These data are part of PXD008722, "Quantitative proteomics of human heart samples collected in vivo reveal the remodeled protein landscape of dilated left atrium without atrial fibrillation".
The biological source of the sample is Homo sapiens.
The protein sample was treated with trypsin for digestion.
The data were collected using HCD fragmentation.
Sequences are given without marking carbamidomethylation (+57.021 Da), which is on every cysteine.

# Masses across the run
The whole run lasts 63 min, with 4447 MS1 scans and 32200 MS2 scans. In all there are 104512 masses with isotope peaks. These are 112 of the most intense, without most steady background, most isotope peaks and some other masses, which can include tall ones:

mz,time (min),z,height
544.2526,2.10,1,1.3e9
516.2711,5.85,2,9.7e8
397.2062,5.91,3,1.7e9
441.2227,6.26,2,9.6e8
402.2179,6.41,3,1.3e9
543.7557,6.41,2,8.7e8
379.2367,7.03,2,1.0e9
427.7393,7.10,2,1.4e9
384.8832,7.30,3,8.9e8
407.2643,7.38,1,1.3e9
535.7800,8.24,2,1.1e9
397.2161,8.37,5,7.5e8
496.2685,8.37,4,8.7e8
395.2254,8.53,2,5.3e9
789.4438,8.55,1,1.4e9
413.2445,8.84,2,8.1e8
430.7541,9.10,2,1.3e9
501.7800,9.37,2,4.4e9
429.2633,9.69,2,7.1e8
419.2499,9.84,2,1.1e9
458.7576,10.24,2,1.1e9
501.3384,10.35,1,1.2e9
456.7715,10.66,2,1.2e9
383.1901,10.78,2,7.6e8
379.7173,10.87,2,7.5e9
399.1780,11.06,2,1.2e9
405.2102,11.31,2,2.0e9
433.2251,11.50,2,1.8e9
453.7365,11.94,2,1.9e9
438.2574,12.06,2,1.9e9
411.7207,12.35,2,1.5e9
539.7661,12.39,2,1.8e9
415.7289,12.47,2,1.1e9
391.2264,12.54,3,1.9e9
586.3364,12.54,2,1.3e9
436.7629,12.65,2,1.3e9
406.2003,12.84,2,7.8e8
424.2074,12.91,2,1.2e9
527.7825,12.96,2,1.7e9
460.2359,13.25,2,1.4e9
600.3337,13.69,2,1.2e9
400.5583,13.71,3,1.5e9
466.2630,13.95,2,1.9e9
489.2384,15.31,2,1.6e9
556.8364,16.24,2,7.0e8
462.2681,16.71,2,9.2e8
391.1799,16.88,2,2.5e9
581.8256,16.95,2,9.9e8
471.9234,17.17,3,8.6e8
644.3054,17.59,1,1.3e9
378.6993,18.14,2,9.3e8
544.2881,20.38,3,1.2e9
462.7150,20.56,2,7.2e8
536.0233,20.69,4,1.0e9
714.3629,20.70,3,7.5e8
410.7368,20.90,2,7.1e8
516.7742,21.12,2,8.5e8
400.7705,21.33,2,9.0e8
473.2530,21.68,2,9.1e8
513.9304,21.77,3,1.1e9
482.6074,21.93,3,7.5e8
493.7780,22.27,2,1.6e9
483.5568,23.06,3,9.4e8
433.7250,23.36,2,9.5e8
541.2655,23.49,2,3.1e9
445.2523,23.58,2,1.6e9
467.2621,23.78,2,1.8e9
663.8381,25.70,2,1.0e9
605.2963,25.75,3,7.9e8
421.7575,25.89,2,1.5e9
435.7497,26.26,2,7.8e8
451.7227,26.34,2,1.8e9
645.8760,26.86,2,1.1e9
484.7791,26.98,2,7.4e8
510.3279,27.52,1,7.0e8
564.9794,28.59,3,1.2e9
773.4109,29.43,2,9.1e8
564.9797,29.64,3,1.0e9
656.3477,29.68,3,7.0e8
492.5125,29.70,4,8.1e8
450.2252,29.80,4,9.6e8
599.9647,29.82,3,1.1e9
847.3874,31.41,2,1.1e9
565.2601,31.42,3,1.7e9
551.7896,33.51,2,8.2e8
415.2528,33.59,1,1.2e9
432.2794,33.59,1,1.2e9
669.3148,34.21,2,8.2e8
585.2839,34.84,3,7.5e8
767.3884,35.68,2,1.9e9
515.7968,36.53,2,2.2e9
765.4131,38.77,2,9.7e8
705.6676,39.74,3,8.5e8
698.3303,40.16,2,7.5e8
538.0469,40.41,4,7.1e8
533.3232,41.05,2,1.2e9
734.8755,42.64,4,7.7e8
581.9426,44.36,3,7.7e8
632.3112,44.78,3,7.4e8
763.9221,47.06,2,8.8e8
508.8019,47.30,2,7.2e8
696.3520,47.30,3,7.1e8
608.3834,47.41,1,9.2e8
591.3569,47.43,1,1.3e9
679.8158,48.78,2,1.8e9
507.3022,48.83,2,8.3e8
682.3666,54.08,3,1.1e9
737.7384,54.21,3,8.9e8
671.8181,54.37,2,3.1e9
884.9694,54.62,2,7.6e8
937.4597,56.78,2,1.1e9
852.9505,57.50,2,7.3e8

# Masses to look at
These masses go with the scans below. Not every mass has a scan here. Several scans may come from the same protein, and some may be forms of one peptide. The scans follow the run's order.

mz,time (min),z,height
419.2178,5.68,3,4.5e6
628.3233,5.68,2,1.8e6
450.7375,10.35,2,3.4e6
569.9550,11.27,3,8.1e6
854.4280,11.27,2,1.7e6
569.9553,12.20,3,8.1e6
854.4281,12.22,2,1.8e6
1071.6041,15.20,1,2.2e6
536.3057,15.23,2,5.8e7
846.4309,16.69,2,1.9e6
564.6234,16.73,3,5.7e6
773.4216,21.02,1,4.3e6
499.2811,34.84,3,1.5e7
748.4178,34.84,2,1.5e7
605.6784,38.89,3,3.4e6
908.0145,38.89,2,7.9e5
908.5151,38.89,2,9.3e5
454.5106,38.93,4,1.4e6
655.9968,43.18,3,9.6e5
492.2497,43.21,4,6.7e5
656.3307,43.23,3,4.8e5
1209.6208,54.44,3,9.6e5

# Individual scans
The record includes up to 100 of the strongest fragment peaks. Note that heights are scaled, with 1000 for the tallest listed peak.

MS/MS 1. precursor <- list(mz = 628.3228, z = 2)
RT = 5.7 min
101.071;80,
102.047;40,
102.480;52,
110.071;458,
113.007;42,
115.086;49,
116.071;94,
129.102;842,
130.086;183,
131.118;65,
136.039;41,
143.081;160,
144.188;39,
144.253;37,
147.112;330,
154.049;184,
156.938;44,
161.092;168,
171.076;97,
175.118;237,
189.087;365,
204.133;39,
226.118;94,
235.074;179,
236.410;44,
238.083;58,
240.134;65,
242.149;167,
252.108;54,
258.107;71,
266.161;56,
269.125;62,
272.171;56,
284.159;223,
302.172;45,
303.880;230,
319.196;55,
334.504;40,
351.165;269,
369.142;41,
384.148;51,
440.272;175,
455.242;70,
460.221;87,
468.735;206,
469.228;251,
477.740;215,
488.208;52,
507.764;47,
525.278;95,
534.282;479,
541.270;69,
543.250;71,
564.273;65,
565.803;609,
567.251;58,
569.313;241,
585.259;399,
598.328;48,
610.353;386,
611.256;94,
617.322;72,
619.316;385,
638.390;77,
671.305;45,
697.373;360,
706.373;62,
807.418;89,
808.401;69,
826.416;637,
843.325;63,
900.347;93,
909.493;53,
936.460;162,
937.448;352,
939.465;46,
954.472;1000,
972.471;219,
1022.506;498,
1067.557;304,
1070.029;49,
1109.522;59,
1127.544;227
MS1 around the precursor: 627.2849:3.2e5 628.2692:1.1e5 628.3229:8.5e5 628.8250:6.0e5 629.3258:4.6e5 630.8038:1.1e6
What it could be:
1) STIQEQERHK (high)
Assigned peaks: imm. Q = 101.071, imm. H = 110.071, y1-H2O = 129.102, y1-NH3 = 130.086, y1 = 147.112, a2 = 161.092, b2-H2O = 171.076, b2 = 189.087, IQ internal = 242.149, QE internal = 258.107, y2-H2O = 266.161, b3-H2O = 284.159, b3 = 302.172, y3 = 440.272, y7-H2O++ = 468.735, y7-NH3++ = 469.228, y7++ = 477.740, y8-H2O++ = 525.278, y8++ = 534.282, EQER internal = 543.250, y4 = 569.313, parent-H2O++ = 619.316, y5 = 697.373, y6-H2O = 808.401, y6 = 826.416, y7-H2O = 936.460, y7-NH3 = 937.448, y7 = 954.472, b8 = 972.471, y8 = 1067.557, b9 = 1109.522

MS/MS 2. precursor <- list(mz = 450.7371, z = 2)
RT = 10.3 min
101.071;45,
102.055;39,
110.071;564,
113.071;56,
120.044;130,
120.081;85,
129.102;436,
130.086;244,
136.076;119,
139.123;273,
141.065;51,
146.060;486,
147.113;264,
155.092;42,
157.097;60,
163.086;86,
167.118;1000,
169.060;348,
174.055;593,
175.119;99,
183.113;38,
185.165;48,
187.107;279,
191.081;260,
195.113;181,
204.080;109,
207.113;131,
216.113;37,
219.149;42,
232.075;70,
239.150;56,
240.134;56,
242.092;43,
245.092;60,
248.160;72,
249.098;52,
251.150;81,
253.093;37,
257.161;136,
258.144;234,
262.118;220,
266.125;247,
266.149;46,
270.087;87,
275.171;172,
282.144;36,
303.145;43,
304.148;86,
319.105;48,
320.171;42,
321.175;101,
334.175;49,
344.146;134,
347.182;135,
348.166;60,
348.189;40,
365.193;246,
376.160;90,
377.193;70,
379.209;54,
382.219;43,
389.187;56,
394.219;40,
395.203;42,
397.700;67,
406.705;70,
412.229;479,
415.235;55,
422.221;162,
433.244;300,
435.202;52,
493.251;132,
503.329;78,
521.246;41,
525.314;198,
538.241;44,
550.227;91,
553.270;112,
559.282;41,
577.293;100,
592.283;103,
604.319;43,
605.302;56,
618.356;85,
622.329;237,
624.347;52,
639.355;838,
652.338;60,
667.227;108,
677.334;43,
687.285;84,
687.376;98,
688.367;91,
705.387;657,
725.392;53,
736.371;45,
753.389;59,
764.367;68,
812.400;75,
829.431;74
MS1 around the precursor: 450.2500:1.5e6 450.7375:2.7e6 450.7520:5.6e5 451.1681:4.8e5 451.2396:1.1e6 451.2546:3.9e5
What it could be:
1) AW[Trp->Kynurenin]NLHQK (fairly high)
Assigned peaks: imm. Q = 101.071, imm. H = 110.071, y1-H2O = 129.102, y1-NH3 = 130.086, y1 = 147.113, y2-H2O = 257.161, y2-NH3 = 258.144, b2 = 262.118, y2 = 275.171, a3 = 348.166, NLH internal = 365.193, b3 = 376.160, LHQ internal = 379.209, y3-H2O = 394.219, y3-NH3 = 395.203, y6-NH3++ = 406.705, y3 = 412.229, NLHQ internal = 493.251, y4 = 525.314, y5-NH3 = 622.329, y5 = 639.355, y6-NH3 = 812.400, y6 = 829.431

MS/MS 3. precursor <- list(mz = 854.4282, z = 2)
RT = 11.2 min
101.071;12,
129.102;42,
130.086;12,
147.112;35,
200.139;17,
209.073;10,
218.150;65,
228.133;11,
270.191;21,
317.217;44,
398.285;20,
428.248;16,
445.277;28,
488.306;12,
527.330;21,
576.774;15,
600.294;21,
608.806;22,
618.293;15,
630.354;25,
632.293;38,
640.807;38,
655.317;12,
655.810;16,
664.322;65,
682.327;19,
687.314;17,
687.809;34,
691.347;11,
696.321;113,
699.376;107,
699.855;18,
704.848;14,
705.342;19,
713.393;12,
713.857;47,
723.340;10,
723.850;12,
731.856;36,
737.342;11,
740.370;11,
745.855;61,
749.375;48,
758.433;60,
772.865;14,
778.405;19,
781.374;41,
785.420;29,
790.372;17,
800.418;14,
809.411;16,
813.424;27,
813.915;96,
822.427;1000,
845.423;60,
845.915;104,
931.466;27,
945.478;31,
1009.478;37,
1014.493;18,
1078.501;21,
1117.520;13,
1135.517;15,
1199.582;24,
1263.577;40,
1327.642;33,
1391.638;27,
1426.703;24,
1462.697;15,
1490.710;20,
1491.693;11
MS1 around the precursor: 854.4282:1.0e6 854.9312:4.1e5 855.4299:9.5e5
What it could be:
1) RLKEGDTMM[Oxidation]GQQVAK (fairly high)
2) RLKEGDTM[Oxidation]MGQQVAK (very low)
These differ only in where the modification sits.
Assigned peaks for the first candidate: imm. Q = 101.071, y1-H2O = 129.102, y1-NH3 = 130.086, y1 = 147.112, y2-H2O = 200.139, y2 = 218.150, b2 = 270.191, y3 = 317.217, b3 = 398.285, y4-NH3 = 428.248, y4 = 445.277, b4 = 527.330, y6 = 630.354, b11++ = 632.293, b12-H2O++ = 687.314, b12-NH3++ = 687.809, b12++ = 696.321, b6 = 699.376, y7-CH4SO = 713.393, b13-NH3++ = 737.342, b13++ = 745.855, b14-NH3++ = 772.865, b14++ = 781.374, b7 = 800.418, parent-CH4SO++ = 822.427, parent-H2O++ = 845.423, parent-NH3++ = 845.915, b8 = 931.466, y9-CH4SO = 945.478, y9 = 1009.478, b9-CH4SO = 1014.493, b9 = 1078.501, b10-H2O = 1117.520, b10 = 1135.517, b11-CH4SO = 1199.582, b11 = 1263.577, b12-CH4SO = 1327.642, b12 = 1391.638, b13-CH4SO = 1426.703, b13 = 1490.710

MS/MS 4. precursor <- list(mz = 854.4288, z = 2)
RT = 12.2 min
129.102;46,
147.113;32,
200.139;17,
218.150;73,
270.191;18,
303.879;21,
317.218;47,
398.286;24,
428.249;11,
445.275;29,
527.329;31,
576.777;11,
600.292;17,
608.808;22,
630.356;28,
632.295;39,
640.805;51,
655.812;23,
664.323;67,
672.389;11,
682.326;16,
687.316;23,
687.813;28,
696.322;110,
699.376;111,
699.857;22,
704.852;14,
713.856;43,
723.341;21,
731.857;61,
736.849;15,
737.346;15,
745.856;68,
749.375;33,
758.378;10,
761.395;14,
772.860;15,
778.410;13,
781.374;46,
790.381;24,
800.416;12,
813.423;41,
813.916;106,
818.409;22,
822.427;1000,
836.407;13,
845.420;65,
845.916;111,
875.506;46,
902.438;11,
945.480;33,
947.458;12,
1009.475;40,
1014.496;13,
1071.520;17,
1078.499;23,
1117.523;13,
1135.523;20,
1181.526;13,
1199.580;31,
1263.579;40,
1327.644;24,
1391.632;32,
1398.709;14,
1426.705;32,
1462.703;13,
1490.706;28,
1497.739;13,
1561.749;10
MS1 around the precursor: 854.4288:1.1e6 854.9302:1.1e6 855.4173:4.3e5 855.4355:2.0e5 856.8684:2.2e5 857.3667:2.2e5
Same precursor as scan 3. A modification may sit on another residue here, which would move the fragments between the two sites. Recurring here: that scan's b13++, b14++, y1, y2, y3, y4, y6 and y9.
What it could be:
1) RLKEGDTM[Oxidation]MGQQVAK (high)
Assigned peaks: y1-H2O = 129.102, y1 = 147.113, y2-H2O = 200.139, y2 = 218.150, b2 = 270.191, y3 = 317.218, b3 = 398.286, y4-NH3 = 428.249, y4 = 445.275, b4 = 527.329, y6 = 630.356, b11++ = 632.295, b12-H2O++ = 687.316, b12-NH3++ = 687.813, b12++ = 696.322, b6 = 699.376, b13-H2O++ = 736.849, b13-NH3++ = 737.346, b13++ = 745.856, y7 = 761.395, b14-NH3++ = 772.860, b14++ = 781.374, b7 = 800.416, parent-CH4SO++ = 822.427, parent-H2O++ = 845.420, parent-NH3++ = 845.916, y9-CH4SO = 945.480, b8 = 947.458, y9 = 1009.475, b9-CH4SO = 1014.496, b10-CH4SO = 1071.520, b9 = 1078.499, y11-CH4SO = 1117.523, b10 = 1135.523, y11 = 1181.526, b11-CH4SO = 1199.580, b11 = 1263.579, b12-CH4SO = 1327.644, b12 = 1391.632, b13-CH4SO = 1426.705, a13 = 1462.703, b13 = 1490.706, b14-CH4SO = 1497.739, b14 = 1561.749

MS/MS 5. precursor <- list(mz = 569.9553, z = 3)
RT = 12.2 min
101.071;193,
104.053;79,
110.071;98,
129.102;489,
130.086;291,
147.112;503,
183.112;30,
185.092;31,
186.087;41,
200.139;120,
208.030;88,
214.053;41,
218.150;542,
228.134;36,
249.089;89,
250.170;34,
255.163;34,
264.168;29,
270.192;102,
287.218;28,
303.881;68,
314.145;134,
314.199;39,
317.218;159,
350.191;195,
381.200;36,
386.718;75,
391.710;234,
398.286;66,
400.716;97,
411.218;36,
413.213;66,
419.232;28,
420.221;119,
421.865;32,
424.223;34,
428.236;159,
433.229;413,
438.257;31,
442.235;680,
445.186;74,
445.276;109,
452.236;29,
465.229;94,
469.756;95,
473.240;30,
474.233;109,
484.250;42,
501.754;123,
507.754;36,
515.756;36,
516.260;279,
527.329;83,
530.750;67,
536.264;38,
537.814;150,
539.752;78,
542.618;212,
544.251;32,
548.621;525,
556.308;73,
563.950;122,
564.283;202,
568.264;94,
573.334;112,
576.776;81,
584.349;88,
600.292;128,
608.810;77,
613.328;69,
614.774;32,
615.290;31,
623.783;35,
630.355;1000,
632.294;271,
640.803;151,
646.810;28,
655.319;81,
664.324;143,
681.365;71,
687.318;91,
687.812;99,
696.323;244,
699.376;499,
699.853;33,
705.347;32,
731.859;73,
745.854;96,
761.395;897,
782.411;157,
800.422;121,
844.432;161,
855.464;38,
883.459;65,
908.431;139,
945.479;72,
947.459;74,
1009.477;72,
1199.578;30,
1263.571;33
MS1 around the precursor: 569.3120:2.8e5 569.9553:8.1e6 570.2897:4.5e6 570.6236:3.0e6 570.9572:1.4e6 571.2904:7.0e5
The same neutral mass as scan 4, at another charge and at about the same time. Recurring here: that scan's b13++, y1, y2, y3, y4, y6, y7 and y9.
What it could be:
1) RLKEGDTM[Oxidation]MGQQVAK (high)
Assigned peaks: imm. Q = 101.071, imm. M = 104.053, y1-H2O = 129.102, y1-NH3 = 130.086, y1 = 147.112, GQ internal = 186.087, y2-H2O = 200.139, y2 = 218.150, QV internal = 228.134, TM[Oxidation] internal = 249.089, b4-H2O++ = 255.163, b4++ = 264.168, b2 = 270.192, GQQ internal = 314.145, y3 = 317.218, b6++ = 350.191, y7++ = 381.200, b7-H2O++ = 391.710, b3 = 398.286, b7++ = 400.716, GQQV internal = 413.213, MGQQ internal = 445.186, y4 = 445.276, b8-H2O++ = 465.229, b8++ = 474.233, b4 = 527.329, b9-H2O++ = 530.750, b9++ = 539.752, parent-CH4SO+++ = 548.621, y5-NH3 = 556.308, parent-H2O+++ = 563.950, parent-NH3+++ = 564.283, b10++ = 568.264, y5 = 573.334, b5 = 584.349, y6-NH3 = 613.328, b11-NH3++ = 623.783, y6 = 630.355, b11++ = 632.294, b6-H2O = 681.365, b12-H2O++ = 687.318, b12-NH3++ = 687.812, b12++ = 696.323, b6 = 699.376, b13++ = 745.854, y7 = 761.395, b7-H2O = 782.411, b7 = 800.422, y8-CH4SO = 844.432, b8-CH4SO = 883.459, y8 = 908.431, y9-CH4SO = 945.479, b8 = 947.459, y9 = 1009.477, b11-CH4SO = 1199.578, b11 = 1263.571

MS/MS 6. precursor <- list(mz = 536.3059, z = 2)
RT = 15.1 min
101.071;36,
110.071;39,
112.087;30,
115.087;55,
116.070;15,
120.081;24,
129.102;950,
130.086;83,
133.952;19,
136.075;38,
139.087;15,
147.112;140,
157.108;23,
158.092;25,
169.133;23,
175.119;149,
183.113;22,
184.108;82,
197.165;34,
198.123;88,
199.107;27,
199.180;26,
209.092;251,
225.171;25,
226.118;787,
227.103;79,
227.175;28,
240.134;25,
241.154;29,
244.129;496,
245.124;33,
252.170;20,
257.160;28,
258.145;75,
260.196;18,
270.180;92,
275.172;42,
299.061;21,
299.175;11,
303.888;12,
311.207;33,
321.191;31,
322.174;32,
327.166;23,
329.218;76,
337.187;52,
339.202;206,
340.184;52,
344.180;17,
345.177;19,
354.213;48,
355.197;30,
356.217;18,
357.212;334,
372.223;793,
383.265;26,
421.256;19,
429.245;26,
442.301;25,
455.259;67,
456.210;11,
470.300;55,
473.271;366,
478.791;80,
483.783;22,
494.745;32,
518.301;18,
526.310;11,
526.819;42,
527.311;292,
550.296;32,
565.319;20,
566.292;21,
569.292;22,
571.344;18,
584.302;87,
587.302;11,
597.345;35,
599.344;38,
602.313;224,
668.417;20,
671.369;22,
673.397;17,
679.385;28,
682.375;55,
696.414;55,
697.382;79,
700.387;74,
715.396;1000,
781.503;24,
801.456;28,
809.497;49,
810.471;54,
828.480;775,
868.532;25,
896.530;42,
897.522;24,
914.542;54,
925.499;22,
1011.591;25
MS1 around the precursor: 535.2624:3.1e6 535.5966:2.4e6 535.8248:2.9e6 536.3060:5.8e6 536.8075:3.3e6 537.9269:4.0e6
What it could be:
1) DKILETPQK (high)
Assigned peaks: imm. Q = 101.071, y1-H2O = 129.102, y1-NH3 = 130.086, y1 = 147.112, TP internal = 199.107, IL-CO internal = 199.180, b2-H2O = 226.118, b2-NH3 = 227.103, IL internal = 227.175, b2 = 244.129, y2-H2O = 257.160, y2-NH3 = 258.145, y2 = 275.172, TPQ internal = 327.166, a3 = 329.218, b3-H2O = 339.202, b3-NH3 = 340.184, LET internal = 344.180, y3-H2O = 354.213, y3-NH3 = 355.197, ILE internal = 356.217, b3 = 357.212, y3 = 372.223, a4 = 442.301, y4-H2O = 455.259, ETPQ internal = 456.210, b4 = 470.300, y4 = 473.271, y8++ = 478.791, a5 = 571.344, y5-H2O = 584.302, b5 = 599.344, y5 = 602.313, b6-H2O = 682.375, y6-H2O = 697.382, b6 = 700.387, y6 = 715.396, y7-H2O = 810.471, y7 = 828.480, b8 = 925.499

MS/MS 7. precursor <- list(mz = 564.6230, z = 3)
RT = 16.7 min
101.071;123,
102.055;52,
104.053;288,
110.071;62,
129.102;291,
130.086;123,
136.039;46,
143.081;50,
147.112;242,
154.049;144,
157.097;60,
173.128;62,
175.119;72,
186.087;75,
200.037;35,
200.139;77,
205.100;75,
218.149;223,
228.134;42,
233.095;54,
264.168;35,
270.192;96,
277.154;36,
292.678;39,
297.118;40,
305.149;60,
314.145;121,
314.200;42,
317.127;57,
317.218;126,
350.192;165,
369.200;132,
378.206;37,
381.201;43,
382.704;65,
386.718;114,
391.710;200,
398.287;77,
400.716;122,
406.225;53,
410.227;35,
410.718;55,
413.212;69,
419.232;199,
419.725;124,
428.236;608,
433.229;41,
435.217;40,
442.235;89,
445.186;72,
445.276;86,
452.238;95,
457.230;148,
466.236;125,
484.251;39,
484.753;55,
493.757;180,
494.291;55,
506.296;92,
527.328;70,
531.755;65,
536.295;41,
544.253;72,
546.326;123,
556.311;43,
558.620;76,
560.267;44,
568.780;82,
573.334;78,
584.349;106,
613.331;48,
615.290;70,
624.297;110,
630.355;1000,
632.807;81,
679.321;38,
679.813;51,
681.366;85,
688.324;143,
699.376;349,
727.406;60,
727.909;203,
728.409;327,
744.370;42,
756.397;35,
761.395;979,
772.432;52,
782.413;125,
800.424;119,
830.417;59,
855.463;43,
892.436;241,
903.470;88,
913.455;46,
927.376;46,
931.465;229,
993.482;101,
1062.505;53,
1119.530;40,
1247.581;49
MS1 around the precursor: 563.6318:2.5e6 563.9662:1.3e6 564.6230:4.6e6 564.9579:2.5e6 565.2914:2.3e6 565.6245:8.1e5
Against scan 3, the neutral mass is about 15.99 Da lighter. Shared peaks include scan 3's b6, b7, b8, y1, y2, y3, y4 and y6. Moved by the same mass, divided by the ion's charge: that scan's b9 to 1062.505, b10 to 1119.530, b11 to 1247.581, b11++ to 624.297, b12++ to 688.324.
What it could be:
1) RLKEGDTMMGQQVAK (high)
Assigned peaks: imm. Q = 101.071, imm. E = 102.055, imm. M = 104.053, y1-H2O = 129.102, y1-NH3 = 130.086, y1 = 147.112, GQ internal = 186.087, y2-H2O = 200.139, TM-CO internal = 205.100, y2 = 218.149, QV internal = 228.134, TM internal = 233.095, b4++ = 264.168, b2 = 270.192, b5++ = 292.678, GQQ internal = 314.145, MGQ internal = 317.127, y3 = 317.218, b6++ = 350.192, y7++ = 381.201, b7-H2O++ = 391.710, b3 = 398.287, b7++ = 400.716, GQQV internal = 413.212, MGQQ internal = 445.186, y4 = 445.276, b8-H2O++ = 457.230, b8++ = 466.236, b4 = 527.328, b9++ = 531.755, y5-NH3 = 556.311, parent-H2O+++ = 558.620, b10++ = 560.267, y5 = 573.334, b5 = 584.349, y6-NH3 = 613.331, b11-H2O++ = 615.290, b11++ = 624.297, y6 = 630.355, b12-H2O++ = 679.321, b12-NH3++ = 679.813, b6-H2O = 681.366, b12++ = 688.324, b6 = 699.376, y7-NH3 = 744.370, y7 = 761.395, a7 = 772.432, b7-H2O = 782.413, b7 = 800.424, y8 = 892.436, a8 = 903.470, b8-H2O = 913.455, b8 = 931.465, y9 = 993.482, b9 = 1062.505, b10 = 1119.530, b11 = 1247.581

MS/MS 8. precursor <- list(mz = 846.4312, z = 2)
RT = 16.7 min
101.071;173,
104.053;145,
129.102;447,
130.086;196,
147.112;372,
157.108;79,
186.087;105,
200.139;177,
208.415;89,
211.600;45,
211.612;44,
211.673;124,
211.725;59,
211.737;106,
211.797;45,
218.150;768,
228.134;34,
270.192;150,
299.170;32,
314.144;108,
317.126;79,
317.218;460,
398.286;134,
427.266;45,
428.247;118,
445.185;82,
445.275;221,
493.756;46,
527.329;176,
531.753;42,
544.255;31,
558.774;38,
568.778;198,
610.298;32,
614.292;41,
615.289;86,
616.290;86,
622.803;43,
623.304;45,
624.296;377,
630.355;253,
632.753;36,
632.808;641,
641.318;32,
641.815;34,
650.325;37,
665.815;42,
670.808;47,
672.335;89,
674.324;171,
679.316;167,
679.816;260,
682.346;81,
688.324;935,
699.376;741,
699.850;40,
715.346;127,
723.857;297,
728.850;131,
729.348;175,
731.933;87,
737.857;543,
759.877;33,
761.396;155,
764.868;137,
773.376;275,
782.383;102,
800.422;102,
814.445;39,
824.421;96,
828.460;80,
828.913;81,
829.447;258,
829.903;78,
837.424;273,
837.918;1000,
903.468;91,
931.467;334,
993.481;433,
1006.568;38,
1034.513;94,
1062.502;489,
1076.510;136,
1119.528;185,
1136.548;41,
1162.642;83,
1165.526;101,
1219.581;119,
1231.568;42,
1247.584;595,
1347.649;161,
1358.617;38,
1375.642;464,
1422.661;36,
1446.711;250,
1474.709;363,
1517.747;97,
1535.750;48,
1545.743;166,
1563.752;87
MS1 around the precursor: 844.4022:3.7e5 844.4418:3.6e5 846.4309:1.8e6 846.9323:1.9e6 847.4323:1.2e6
Same neutral mass as scan 7, in a different charge state and at about the same time. Recurring here: that scan's b12++, y1, y2, y3, y4, y6, y7 and y9.
What it could be:
1) RLKEGDTMMGQQVAK (high)
Assigned peaks: imm. Q = 101.071, imm. M = 104.053, y1-H2O = 129.102, y1-NH3 = 130.086, y1 = 147.112, GQ internal = 186.087, y2-H2O = 200.139, y2 = 218.150, QV internal = 228.134, b2 = 270.192, QVA internal = 299.170, GQQ internal = 314.144, MGQ internal = 317.126, y3 = 317.218, b3 = 398.286, y4-H2O = 427.266, y4-NH3 = 428.247, MGQQ internal = 445.185, y4 = 445.275, b4 = 527.329, b9++ = 531.753, b11-H2O++ = 615.289, b11++ = 624.296, y6 = 630.355, b12-H2O++ = 679.316, b12-NH3++ = 679.816, b6-NH3 = 682.346, b12++ = 688.324, b6 = 699.376, b13-H2O++ = 728.850, b13-NH3++ = 729.348, b13++ = 737.857, y7 = 761.396, b14-NH3++ = 764.868, b14++ = 773.376, b7 = 800.422, parent-H2O++ = 837.424, parent-NH3++ = 837.918, a8 = 903.468, b8 = 931.467, y9 = 993.481, a9 = 1034.513, b9 = 1062.502, b10 = 1119.528, y11 = 1165.526, a11 = 1219.581, b11 = 1247.584, a12 = 1347.649, b12-NH3 = 1358.617, b12 = 1375.642, y13 = 1422.661, a13 = 1446.711, b13 = 1474.709, y14-H2O = 1517.747, y14 = 1535.750, b14 = 1545.743

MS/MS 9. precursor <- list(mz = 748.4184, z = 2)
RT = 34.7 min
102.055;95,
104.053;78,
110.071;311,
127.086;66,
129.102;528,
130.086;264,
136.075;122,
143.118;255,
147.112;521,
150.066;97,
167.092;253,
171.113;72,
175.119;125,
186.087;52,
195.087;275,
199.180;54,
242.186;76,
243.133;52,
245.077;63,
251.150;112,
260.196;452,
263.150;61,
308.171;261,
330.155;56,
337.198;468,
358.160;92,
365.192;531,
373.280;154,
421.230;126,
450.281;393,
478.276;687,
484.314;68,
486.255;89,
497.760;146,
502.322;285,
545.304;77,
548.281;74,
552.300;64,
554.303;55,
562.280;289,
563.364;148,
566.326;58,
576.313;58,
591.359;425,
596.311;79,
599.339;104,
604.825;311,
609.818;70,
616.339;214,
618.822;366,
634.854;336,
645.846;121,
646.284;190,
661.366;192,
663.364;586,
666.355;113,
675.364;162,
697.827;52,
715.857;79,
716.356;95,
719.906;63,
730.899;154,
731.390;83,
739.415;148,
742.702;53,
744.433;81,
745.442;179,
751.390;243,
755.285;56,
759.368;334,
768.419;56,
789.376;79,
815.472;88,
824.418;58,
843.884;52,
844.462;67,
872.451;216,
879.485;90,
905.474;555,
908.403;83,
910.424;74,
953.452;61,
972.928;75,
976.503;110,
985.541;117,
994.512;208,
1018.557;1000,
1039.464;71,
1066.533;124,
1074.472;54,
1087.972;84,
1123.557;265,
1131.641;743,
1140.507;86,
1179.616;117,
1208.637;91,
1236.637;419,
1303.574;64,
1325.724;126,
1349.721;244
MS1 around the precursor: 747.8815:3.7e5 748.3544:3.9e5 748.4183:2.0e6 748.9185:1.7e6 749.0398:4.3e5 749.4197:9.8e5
What it could be:
1) GIGHLLCKDELLK (high)
Assigned peaks: imm. E = 102.055, imm. H = 110.071, y1-H2O = 129.102, y1-NH3 = 130.086, a2 = 143.118, y1 = 147.112, GH-CO internal = 167.092, b2 = 171.113, GH internal = 195.087, y2-H2O = 242.186, EL internal = 243.133, DE internal = 245.077, HL internal = 251.150, y2 = 260.196, IGH internal = 308.171, a4 = 337.198, DEL internal = 358.160, b4 = 365.192, y3 = 373.280, a5 = 450.281, b5 = 478.276, y4-H2O = 484.314, KDEL internal = 486.255, b9++ = 497.760, y4 = 502.322, b10++ = 562.280, a6 = 563.364, y9++ = 566.326, b6 = 591.359, y5-H2O = 599.339, b11-H2O++ = 609.818, b11++ = 618.822, y10++ = 634.854, y11++ = 663.364, b12-H2O++ = 666.355, b12++ = 675.364, y12++ = 719.906, parent-H2O++ = 739.415, y6 = 745.442, b7 = 751.390, b8 = 879.485, y7 = 905.474, b9-H2O = 976.503, b9 = 994.512, y8 = 1018.557, b10 = 1123.557, y9 = 1131.641, a11 = 1208.637, b11 = 1236.637, y11 = 1325.724, b12 = 1349.721

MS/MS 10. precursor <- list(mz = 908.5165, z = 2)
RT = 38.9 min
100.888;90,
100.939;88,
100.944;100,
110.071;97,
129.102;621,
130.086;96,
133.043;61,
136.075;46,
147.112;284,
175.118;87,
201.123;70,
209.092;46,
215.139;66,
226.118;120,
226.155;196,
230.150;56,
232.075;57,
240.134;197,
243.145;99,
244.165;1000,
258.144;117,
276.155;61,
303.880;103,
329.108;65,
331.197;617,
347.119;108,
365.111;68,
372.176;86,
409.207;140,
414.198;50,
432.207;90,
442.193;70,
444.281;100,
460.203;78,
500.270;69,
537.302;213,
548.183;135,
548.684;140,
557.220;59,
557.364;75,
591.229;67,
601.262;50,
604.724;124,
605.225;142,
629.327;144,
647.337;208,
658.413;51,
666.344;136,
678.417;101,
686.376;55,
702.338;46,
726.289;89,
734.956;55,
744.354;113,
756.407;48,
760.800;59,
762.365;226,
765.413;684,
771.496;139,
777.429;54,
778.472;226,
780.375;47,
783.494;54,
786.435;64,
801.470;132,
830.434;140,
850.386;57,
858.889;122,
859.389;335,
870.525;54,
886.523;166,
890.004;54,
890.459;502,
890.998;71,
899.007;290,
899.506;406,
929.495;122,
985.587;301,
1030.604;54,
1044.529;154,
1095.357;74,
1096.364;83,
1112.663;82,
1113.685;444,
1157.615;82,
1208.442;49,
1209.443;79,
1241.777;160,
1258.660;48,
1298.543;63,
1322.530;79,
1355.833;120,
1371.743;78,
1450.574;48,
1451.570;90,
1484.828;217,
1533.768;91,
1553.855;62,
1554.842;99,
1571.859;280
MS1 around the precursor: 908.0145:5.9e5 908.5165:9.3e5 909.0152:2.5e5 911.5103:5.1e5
What it could be:
1) GSDSLNKKVDLTLLSPK selected as M+1 (high)
Assigned peaks: y1-H2O = 129.102, y1-NH3 = 130.086, y1 = 147.112, SL internal = 201.123, LT internal = 215.139, y2-H2O = 226.155, NK internal = 243.145, y2 = 244.165, b4-H2O = 329.108, y3 = 331.197, b4 = 347.119, a5 = 432.207, b5-H2O = 442.193, y4 = 444.281, b5 = 460.203, b6-NH3 = 557.220, y5 = 557.364, y6 = 658.413, y12++ = 678.417, b13++ = 686.376, b7 = 702.338, y13++ = 734.956, y7 = 771.496, b15-H2O++ = 777.429, y14++ = 778.472, b15++ = 786.435, b8 = 830.434, y8 = 886.523, parent-H2O++ = 899.007, parent-NH3++ = 899.506, b9 = 929.495, y9 = 985.587, b10 = 1044.529, y10 = 1113.685, b11 = 1157.615, y11 = 1241.777, b12 = 1258.660, y12 = 1355.833, b13 = 1371.743, b14 = 1484.828, b15-H2O = 1553.855, b15-NH3 = 1554.842, b15 = 1571.859

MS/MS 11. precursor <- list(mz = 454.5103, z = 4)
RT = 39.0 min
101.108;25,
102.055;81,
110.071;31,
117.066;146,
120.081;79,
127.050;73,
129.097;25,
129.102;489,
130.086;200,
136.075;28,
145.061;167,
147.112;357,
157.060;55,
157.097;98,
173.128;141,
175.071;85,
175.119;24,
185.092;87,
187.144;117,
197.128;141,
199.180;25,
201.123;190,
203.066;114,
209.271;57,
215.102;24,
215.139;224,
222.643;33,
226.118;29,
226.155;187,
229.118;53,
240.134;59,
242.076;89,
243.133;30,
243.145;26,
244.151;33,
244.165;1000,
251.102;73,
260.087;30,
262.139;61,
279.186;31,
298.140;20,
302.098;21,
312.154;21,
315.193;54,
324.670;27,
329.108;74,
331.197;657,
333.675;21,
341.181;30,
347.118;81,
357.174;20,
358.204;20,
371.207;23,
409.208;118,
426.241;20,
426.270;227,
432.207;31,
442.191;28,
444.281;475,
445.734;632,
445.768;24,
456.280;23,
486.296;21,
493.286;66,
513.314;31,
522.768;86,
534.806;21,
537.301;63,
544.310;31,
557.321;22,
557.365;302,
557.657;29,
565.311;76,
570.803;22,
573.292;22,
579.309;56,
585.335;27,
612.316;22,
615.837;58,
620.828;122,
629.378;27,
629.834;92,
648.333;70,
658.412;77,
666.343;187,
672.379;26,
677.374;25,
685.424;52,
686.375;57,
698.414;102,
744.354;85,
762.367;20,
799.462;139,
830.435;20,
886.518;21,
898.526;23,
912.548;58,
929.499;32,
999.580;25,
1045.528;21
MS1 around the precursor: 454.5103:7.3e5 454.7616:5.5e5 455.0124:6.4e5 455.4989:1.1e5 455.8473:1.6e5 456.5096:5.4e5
What it could be:
1) GSDSLNKKVDLTLLSPK (high)
Assigned peaks: imm. K = 101.108, a2 = 117.066, b2-H2O = 127.050, y1-H2O = 129.102, y1-NH3 = 130.086, b2 = 145.061, y1 = 147.112, y3-H2O++ = 157.097, SL-CO internal = 173.128, SD-CO internal = 175.071, SP internal = 185.092, LT-CO internal = 187.144, LT-H2O internal = 197.128, SL internal = 201.123, SD internal = 203.066, VD internal = 215.102, LT internal = 215.139, y4++ = 222.643, y2-H2O = 226.155, DL internal = 229.118, b3-H2O = 242.076, NK internal = 243.145, y2 = 244.165, b3 = 260.087, y5++ = 279.186, b4-H2O = 329.108, y3 = 331.197, b4 = 347.118, y4-H2O = 426.270, b5-H2O = 442.191, y4 = 444.281, KVDL internal = 456.280, b10++ = 522.768, y5 = 557.365, y15+++ = 557.657, b11-NH3++ = 570.803, b11++ = 579.309, b12-H2O++ = 620.828, b12++ = 629.834, y6 = 658.412, b13-H2O++ = 677.374, b13++ = 686.375, b8 = 830.435, y8 = 886.518, b9 = 929.499

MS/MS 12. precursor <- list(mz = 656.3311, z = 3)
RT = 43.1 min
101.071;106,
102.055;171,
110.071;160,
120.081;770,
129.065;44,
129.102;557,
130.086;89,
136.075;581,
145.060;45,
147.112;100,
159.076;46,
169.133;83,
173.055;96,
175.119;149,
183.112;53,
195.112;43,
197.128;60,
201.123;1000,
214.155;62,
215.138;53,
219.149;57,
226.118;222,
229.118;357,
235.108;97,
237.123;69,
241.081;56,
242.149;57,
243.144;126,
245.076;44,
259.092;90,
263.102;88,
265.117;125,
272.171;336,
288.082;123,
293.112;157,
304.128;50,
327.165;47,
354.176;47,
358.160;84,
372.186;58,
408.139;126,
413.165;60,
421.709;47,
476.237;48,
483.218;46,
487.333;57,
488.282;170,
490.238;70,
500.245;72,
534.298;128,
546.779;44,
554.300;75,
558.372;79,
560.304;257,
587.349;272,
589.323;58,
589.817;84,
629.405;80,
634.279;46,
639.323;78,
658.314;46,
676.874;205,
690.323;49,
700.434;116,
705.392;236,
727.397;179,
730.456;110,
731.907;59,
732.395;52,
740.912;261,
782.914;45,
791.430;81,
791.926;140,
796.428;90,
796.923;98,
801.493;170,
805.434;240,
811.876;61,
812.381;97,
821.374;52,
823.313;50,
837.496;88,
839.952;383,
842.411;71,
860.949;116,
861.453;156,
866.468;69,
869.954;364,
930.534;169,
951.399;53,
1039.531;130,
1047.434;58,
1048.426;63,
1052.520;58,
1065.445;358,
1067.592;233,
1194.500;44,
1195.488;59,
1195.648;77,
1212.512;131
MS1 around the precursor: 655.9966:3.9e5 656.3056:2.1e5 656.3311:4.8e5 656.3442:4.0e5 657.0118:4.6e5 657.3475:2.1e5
What it could be:
1) N[Deamidated]GDPQTPRFDHLVAIER selected as M+1 (fairly high)
Assigned peaks: imm. Q = 101.071, imm. E = 102.055, imm. H = 110.071, imm. F = 120.081, a2 = 145.060, b2 = 173.055, y1 = 175.119, b3 = 288.082, PQT internal = 327.165, y4 = 488.282, y14+++ = 560.304, y5 = 587.349, y11++ = 676.874, b12++ = 690.323, y6 = 700.434, y12++ = 727.397, y13-NH3++ = 782.914, y13++ = 791.430, y13++ 13C = 791.926, y7 = 837.496, y14++ = 839.952

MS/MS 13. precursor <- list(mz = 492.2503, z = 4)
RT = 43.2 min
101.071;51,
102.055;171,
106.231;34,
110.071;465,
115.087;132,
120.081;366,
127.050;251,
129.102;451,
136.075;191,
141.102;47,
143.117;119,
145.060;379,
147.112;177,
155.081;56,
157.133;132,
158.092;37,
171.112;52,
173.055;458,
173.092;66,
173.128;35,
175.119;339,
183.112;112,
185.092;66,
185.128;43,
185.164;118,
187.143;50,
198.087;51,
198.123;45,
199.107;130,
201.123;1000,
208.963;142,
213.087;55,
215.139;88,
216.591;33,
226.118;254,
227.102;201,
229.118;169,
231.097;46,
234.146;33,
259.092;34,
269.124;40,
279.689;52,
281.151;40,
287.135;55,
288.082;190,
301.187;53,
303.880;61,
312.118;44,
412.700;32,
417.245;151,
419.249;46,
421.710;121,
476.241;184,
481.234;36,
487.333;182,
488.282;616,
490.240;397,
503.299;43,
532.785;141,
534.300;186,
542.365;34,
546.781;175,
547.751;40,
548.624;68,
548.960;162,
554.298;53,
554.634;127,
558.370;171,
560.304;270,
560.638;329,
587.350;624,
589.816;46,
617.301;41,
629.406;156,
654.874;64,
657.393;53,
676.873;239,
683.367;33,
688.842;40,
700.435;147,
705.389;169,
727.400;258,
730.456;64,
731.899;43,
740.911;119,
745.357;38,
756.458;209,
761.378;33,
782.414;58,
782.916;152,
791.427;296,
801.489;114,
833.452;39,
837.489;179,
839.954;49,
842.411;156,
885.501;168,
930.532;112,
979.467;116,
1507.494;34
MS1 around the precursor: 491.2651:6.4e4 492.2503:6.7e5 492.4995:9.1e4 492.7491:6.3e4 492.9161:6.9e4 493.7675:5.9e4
What it could be:
1) N[Deamidated]GDPQTPRFDHLVAIER (fairly high)
Assigned peaks: imm. Q = 101.071, imm. E = 102.055, imm. H = 110.071, imm. F = 120.081, a2 = 145.060, y1-NH3 = 158.092, b2 = 173.055, y1 = 175.119, y2-NH3 = 287.135, b3 = 288.082, y3 = 417.245, y7++ = 419.249, y4 = 488.282, y14+++ = 560.304, y14+++ 13C = 560.638, y5 = 587.350, y11++ = 676.873, y6 = 700.435, y12++ = 727.400, y13-H2O++ = 782.414, y13-NH3++ = 782.916, y13++ = 791.427, y7 = 837.489, y14++ = 839.954

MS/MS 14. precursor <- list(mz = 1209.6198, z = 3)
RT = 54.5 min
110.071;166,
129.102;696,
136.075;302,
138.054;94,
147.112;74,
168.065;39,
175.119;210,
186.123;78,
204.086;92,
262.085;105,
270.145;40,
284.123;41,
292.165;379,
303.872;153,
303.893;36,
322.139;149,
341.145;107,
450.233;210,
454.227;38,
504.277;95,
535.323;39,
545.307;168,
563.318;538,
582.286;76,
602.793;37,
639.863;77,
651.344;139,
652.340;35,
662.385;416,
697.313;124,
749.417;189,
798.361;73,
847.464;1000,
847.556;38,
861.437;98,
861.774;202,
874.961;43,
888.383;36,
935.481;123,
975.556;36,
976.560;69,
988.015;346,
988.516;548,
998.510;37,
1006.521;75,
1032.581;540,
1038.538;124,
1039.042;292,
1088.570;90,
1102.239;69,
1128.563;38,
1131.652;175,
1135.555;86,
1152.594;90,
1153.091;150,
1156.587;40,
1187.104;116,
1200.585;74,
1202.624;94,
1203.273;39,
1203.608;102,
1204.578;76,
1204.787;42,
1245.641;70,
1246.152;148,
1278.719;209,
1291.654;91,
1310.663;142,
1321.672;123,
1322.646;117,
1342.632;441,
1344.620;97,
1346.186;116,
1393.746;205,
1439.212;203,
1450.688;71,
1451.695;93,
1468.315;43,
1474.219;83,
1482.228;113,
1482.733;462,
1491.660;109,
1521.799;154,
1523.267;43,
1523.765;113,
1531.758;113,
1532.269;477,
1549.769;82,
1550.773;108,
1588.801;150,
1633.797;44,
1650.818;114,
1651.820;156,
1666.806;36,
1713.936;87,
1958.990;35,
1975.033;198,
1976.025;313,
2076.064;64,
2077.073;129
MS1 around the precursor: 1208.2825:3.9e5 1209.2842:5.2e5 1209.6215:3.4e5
What it could be:
1) SAYKIVSGEAESVEVTPEN[Deamidated]LQDFVGKPVFTVER selected as M+1 (fairly high)
Assigned peaks: imm. Y = 136.075, y1 = 175.119, GK internal = 186.123, YK internal = 292.165, b3 = 322.139, b4 = 450.233, y4 = 504.277, a5 = 535.323, b5-H2O = 545.307, b5 = 563.318, b12-H2O++ = 602.793, y11++ = 639.863, y5 = 651.344, b6 = 662.385, b7 = 749.417, y7 = 847.464, b9 = 935.481, y8 = 975.556, y8 13C = 976.560, y17++ = 988.516, b10 = 1006.521, y9 = 1032.581, y18++ = 1039.042, y19++ = 1088.570, y30+++ = 1102.239, y10 = 1131.652, b11 = 1135.555, y20++ = 1153.091, y31+++ = 1156.587, y21++ = 1202.624, parent-H2O+++ = 1203.273, parent-NH3+++ = 1203.608, b12-H2O = 1204.578, y22++ = 1246.152, y11 = 1278.719, y23++ = 1310.663, b13 = 1321.672, y24++ = 1346.186, y12 = 1393.746, y26++ = 1439.212, b14 = 1450.688, b14 13C = 1451.695, y27-NH3++ = 1474.219, y27++ = 1482.733, y13 = 1521.799, y28-H2O++ = 1523.267, y28-NH3++ = 1523.765, b15-H2O = 1531.758, y28++ = 1532.269, b15 = 1549.769, b15 13C = 1550.773, y29++ = 1588.801, b16-NH3 = 1633.797, b16 = 1650.818, b16 13C = 1651.820, y17-NH3 = 1958.990, y17 = 1976.025, y18 = 2077.073

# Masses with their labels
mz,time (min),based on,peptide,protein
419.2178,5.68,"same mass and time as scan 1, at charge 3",STIQEQERHK,MAP4 (or a close relative)
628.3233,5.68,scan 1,STIQEQERHK,MAP4 (or a close relative)
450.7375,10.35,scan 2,AW[Trp->Kynurenin]NLHQK,DGLUCY
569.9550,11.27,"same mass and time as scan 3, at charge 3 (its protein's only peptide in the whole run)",RLKEGDTMM[Oxidation]GQQVAK (site uncertain),PTGR1 (rests on one peptide)
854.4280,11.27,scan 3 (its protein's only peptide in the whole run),RLKEGDTMM[Oxidation]GQQVAK (site uncertain),PTGR1 (rests on one peptide)
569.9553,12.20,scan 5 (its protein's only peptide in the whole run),RLKEGDTM[Oxidation]MGQQVAK,PTGR1 (rests on one peptide)
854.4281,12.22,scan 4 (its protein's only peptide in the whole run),RLKEGDTM[Oxidation]MGQQVAK,PTGR1 (rests on one peptide)
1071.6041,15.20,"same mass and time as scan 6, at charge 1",DKILETPQK,MAP4 (or a close relative)
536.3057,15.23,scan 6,DKILETPQK,MAP4 (or a close relative)
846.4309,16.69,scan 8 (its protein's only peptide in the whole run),RLKEGDTMMGQQVAK,PTGR1 (rests on one peptide)
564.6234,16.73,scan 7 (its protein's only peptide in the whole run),RLKEGDTMMGQQVAK,PTGR1 (rests on one peptide)
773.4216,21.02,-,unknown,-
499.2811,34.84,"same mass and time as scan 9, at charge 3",GIGHLLCKDELLK,DGLUCY
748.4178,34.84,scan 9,GIGHLLCKDELLK,DGLUCY
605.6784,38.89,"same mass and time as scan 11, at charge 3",GSDSLNKKVDLTLLSPK,MAP4
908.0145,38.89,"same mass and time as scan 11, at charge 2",GSDSLNKKVDLTLLSPK,MAP4
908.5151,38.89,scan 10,GSDSLNKKVDLTLLSPK selected as M+1,MAP4
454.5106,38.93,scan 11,GSDSLNKKVDLTLLSPK,MAP4
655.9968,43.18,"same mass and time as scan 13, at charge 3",N[Deamidated]GDPQTPRFDHLVAIER,DGLUCY
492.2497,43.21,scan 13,N[Deamidated]GDPQTPRFDHLVAIER,DGLUCY
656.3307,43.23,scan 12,N[Deamidated]GDPQTPRFDHLVAIER selected as M+1,DGLUCY
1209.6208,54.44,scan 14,SAYKIVSGEAESVEVTPEN[Deamidated]LQDFVGKPVFTVER selected as M+1,LONP1

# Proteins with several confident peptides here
- Scans 1, 6, 10 and 11: 3 peptides of Isoform 4 of Microtubule-associated protein 4 (MAP4, P27816-4). These scans cover residues 255-271, 335-343 and 387-396 of its 872 residues. 2 of the peptides could also come from a close relative.
- Scans 2, 9, 12 and 13: 3 peptides of D-glutamate cyclase, mitochondrial (DGLUCY, Q7Z3D6). These scans cover residues 310-322, 379-385 and 420-436 of its 616 residues.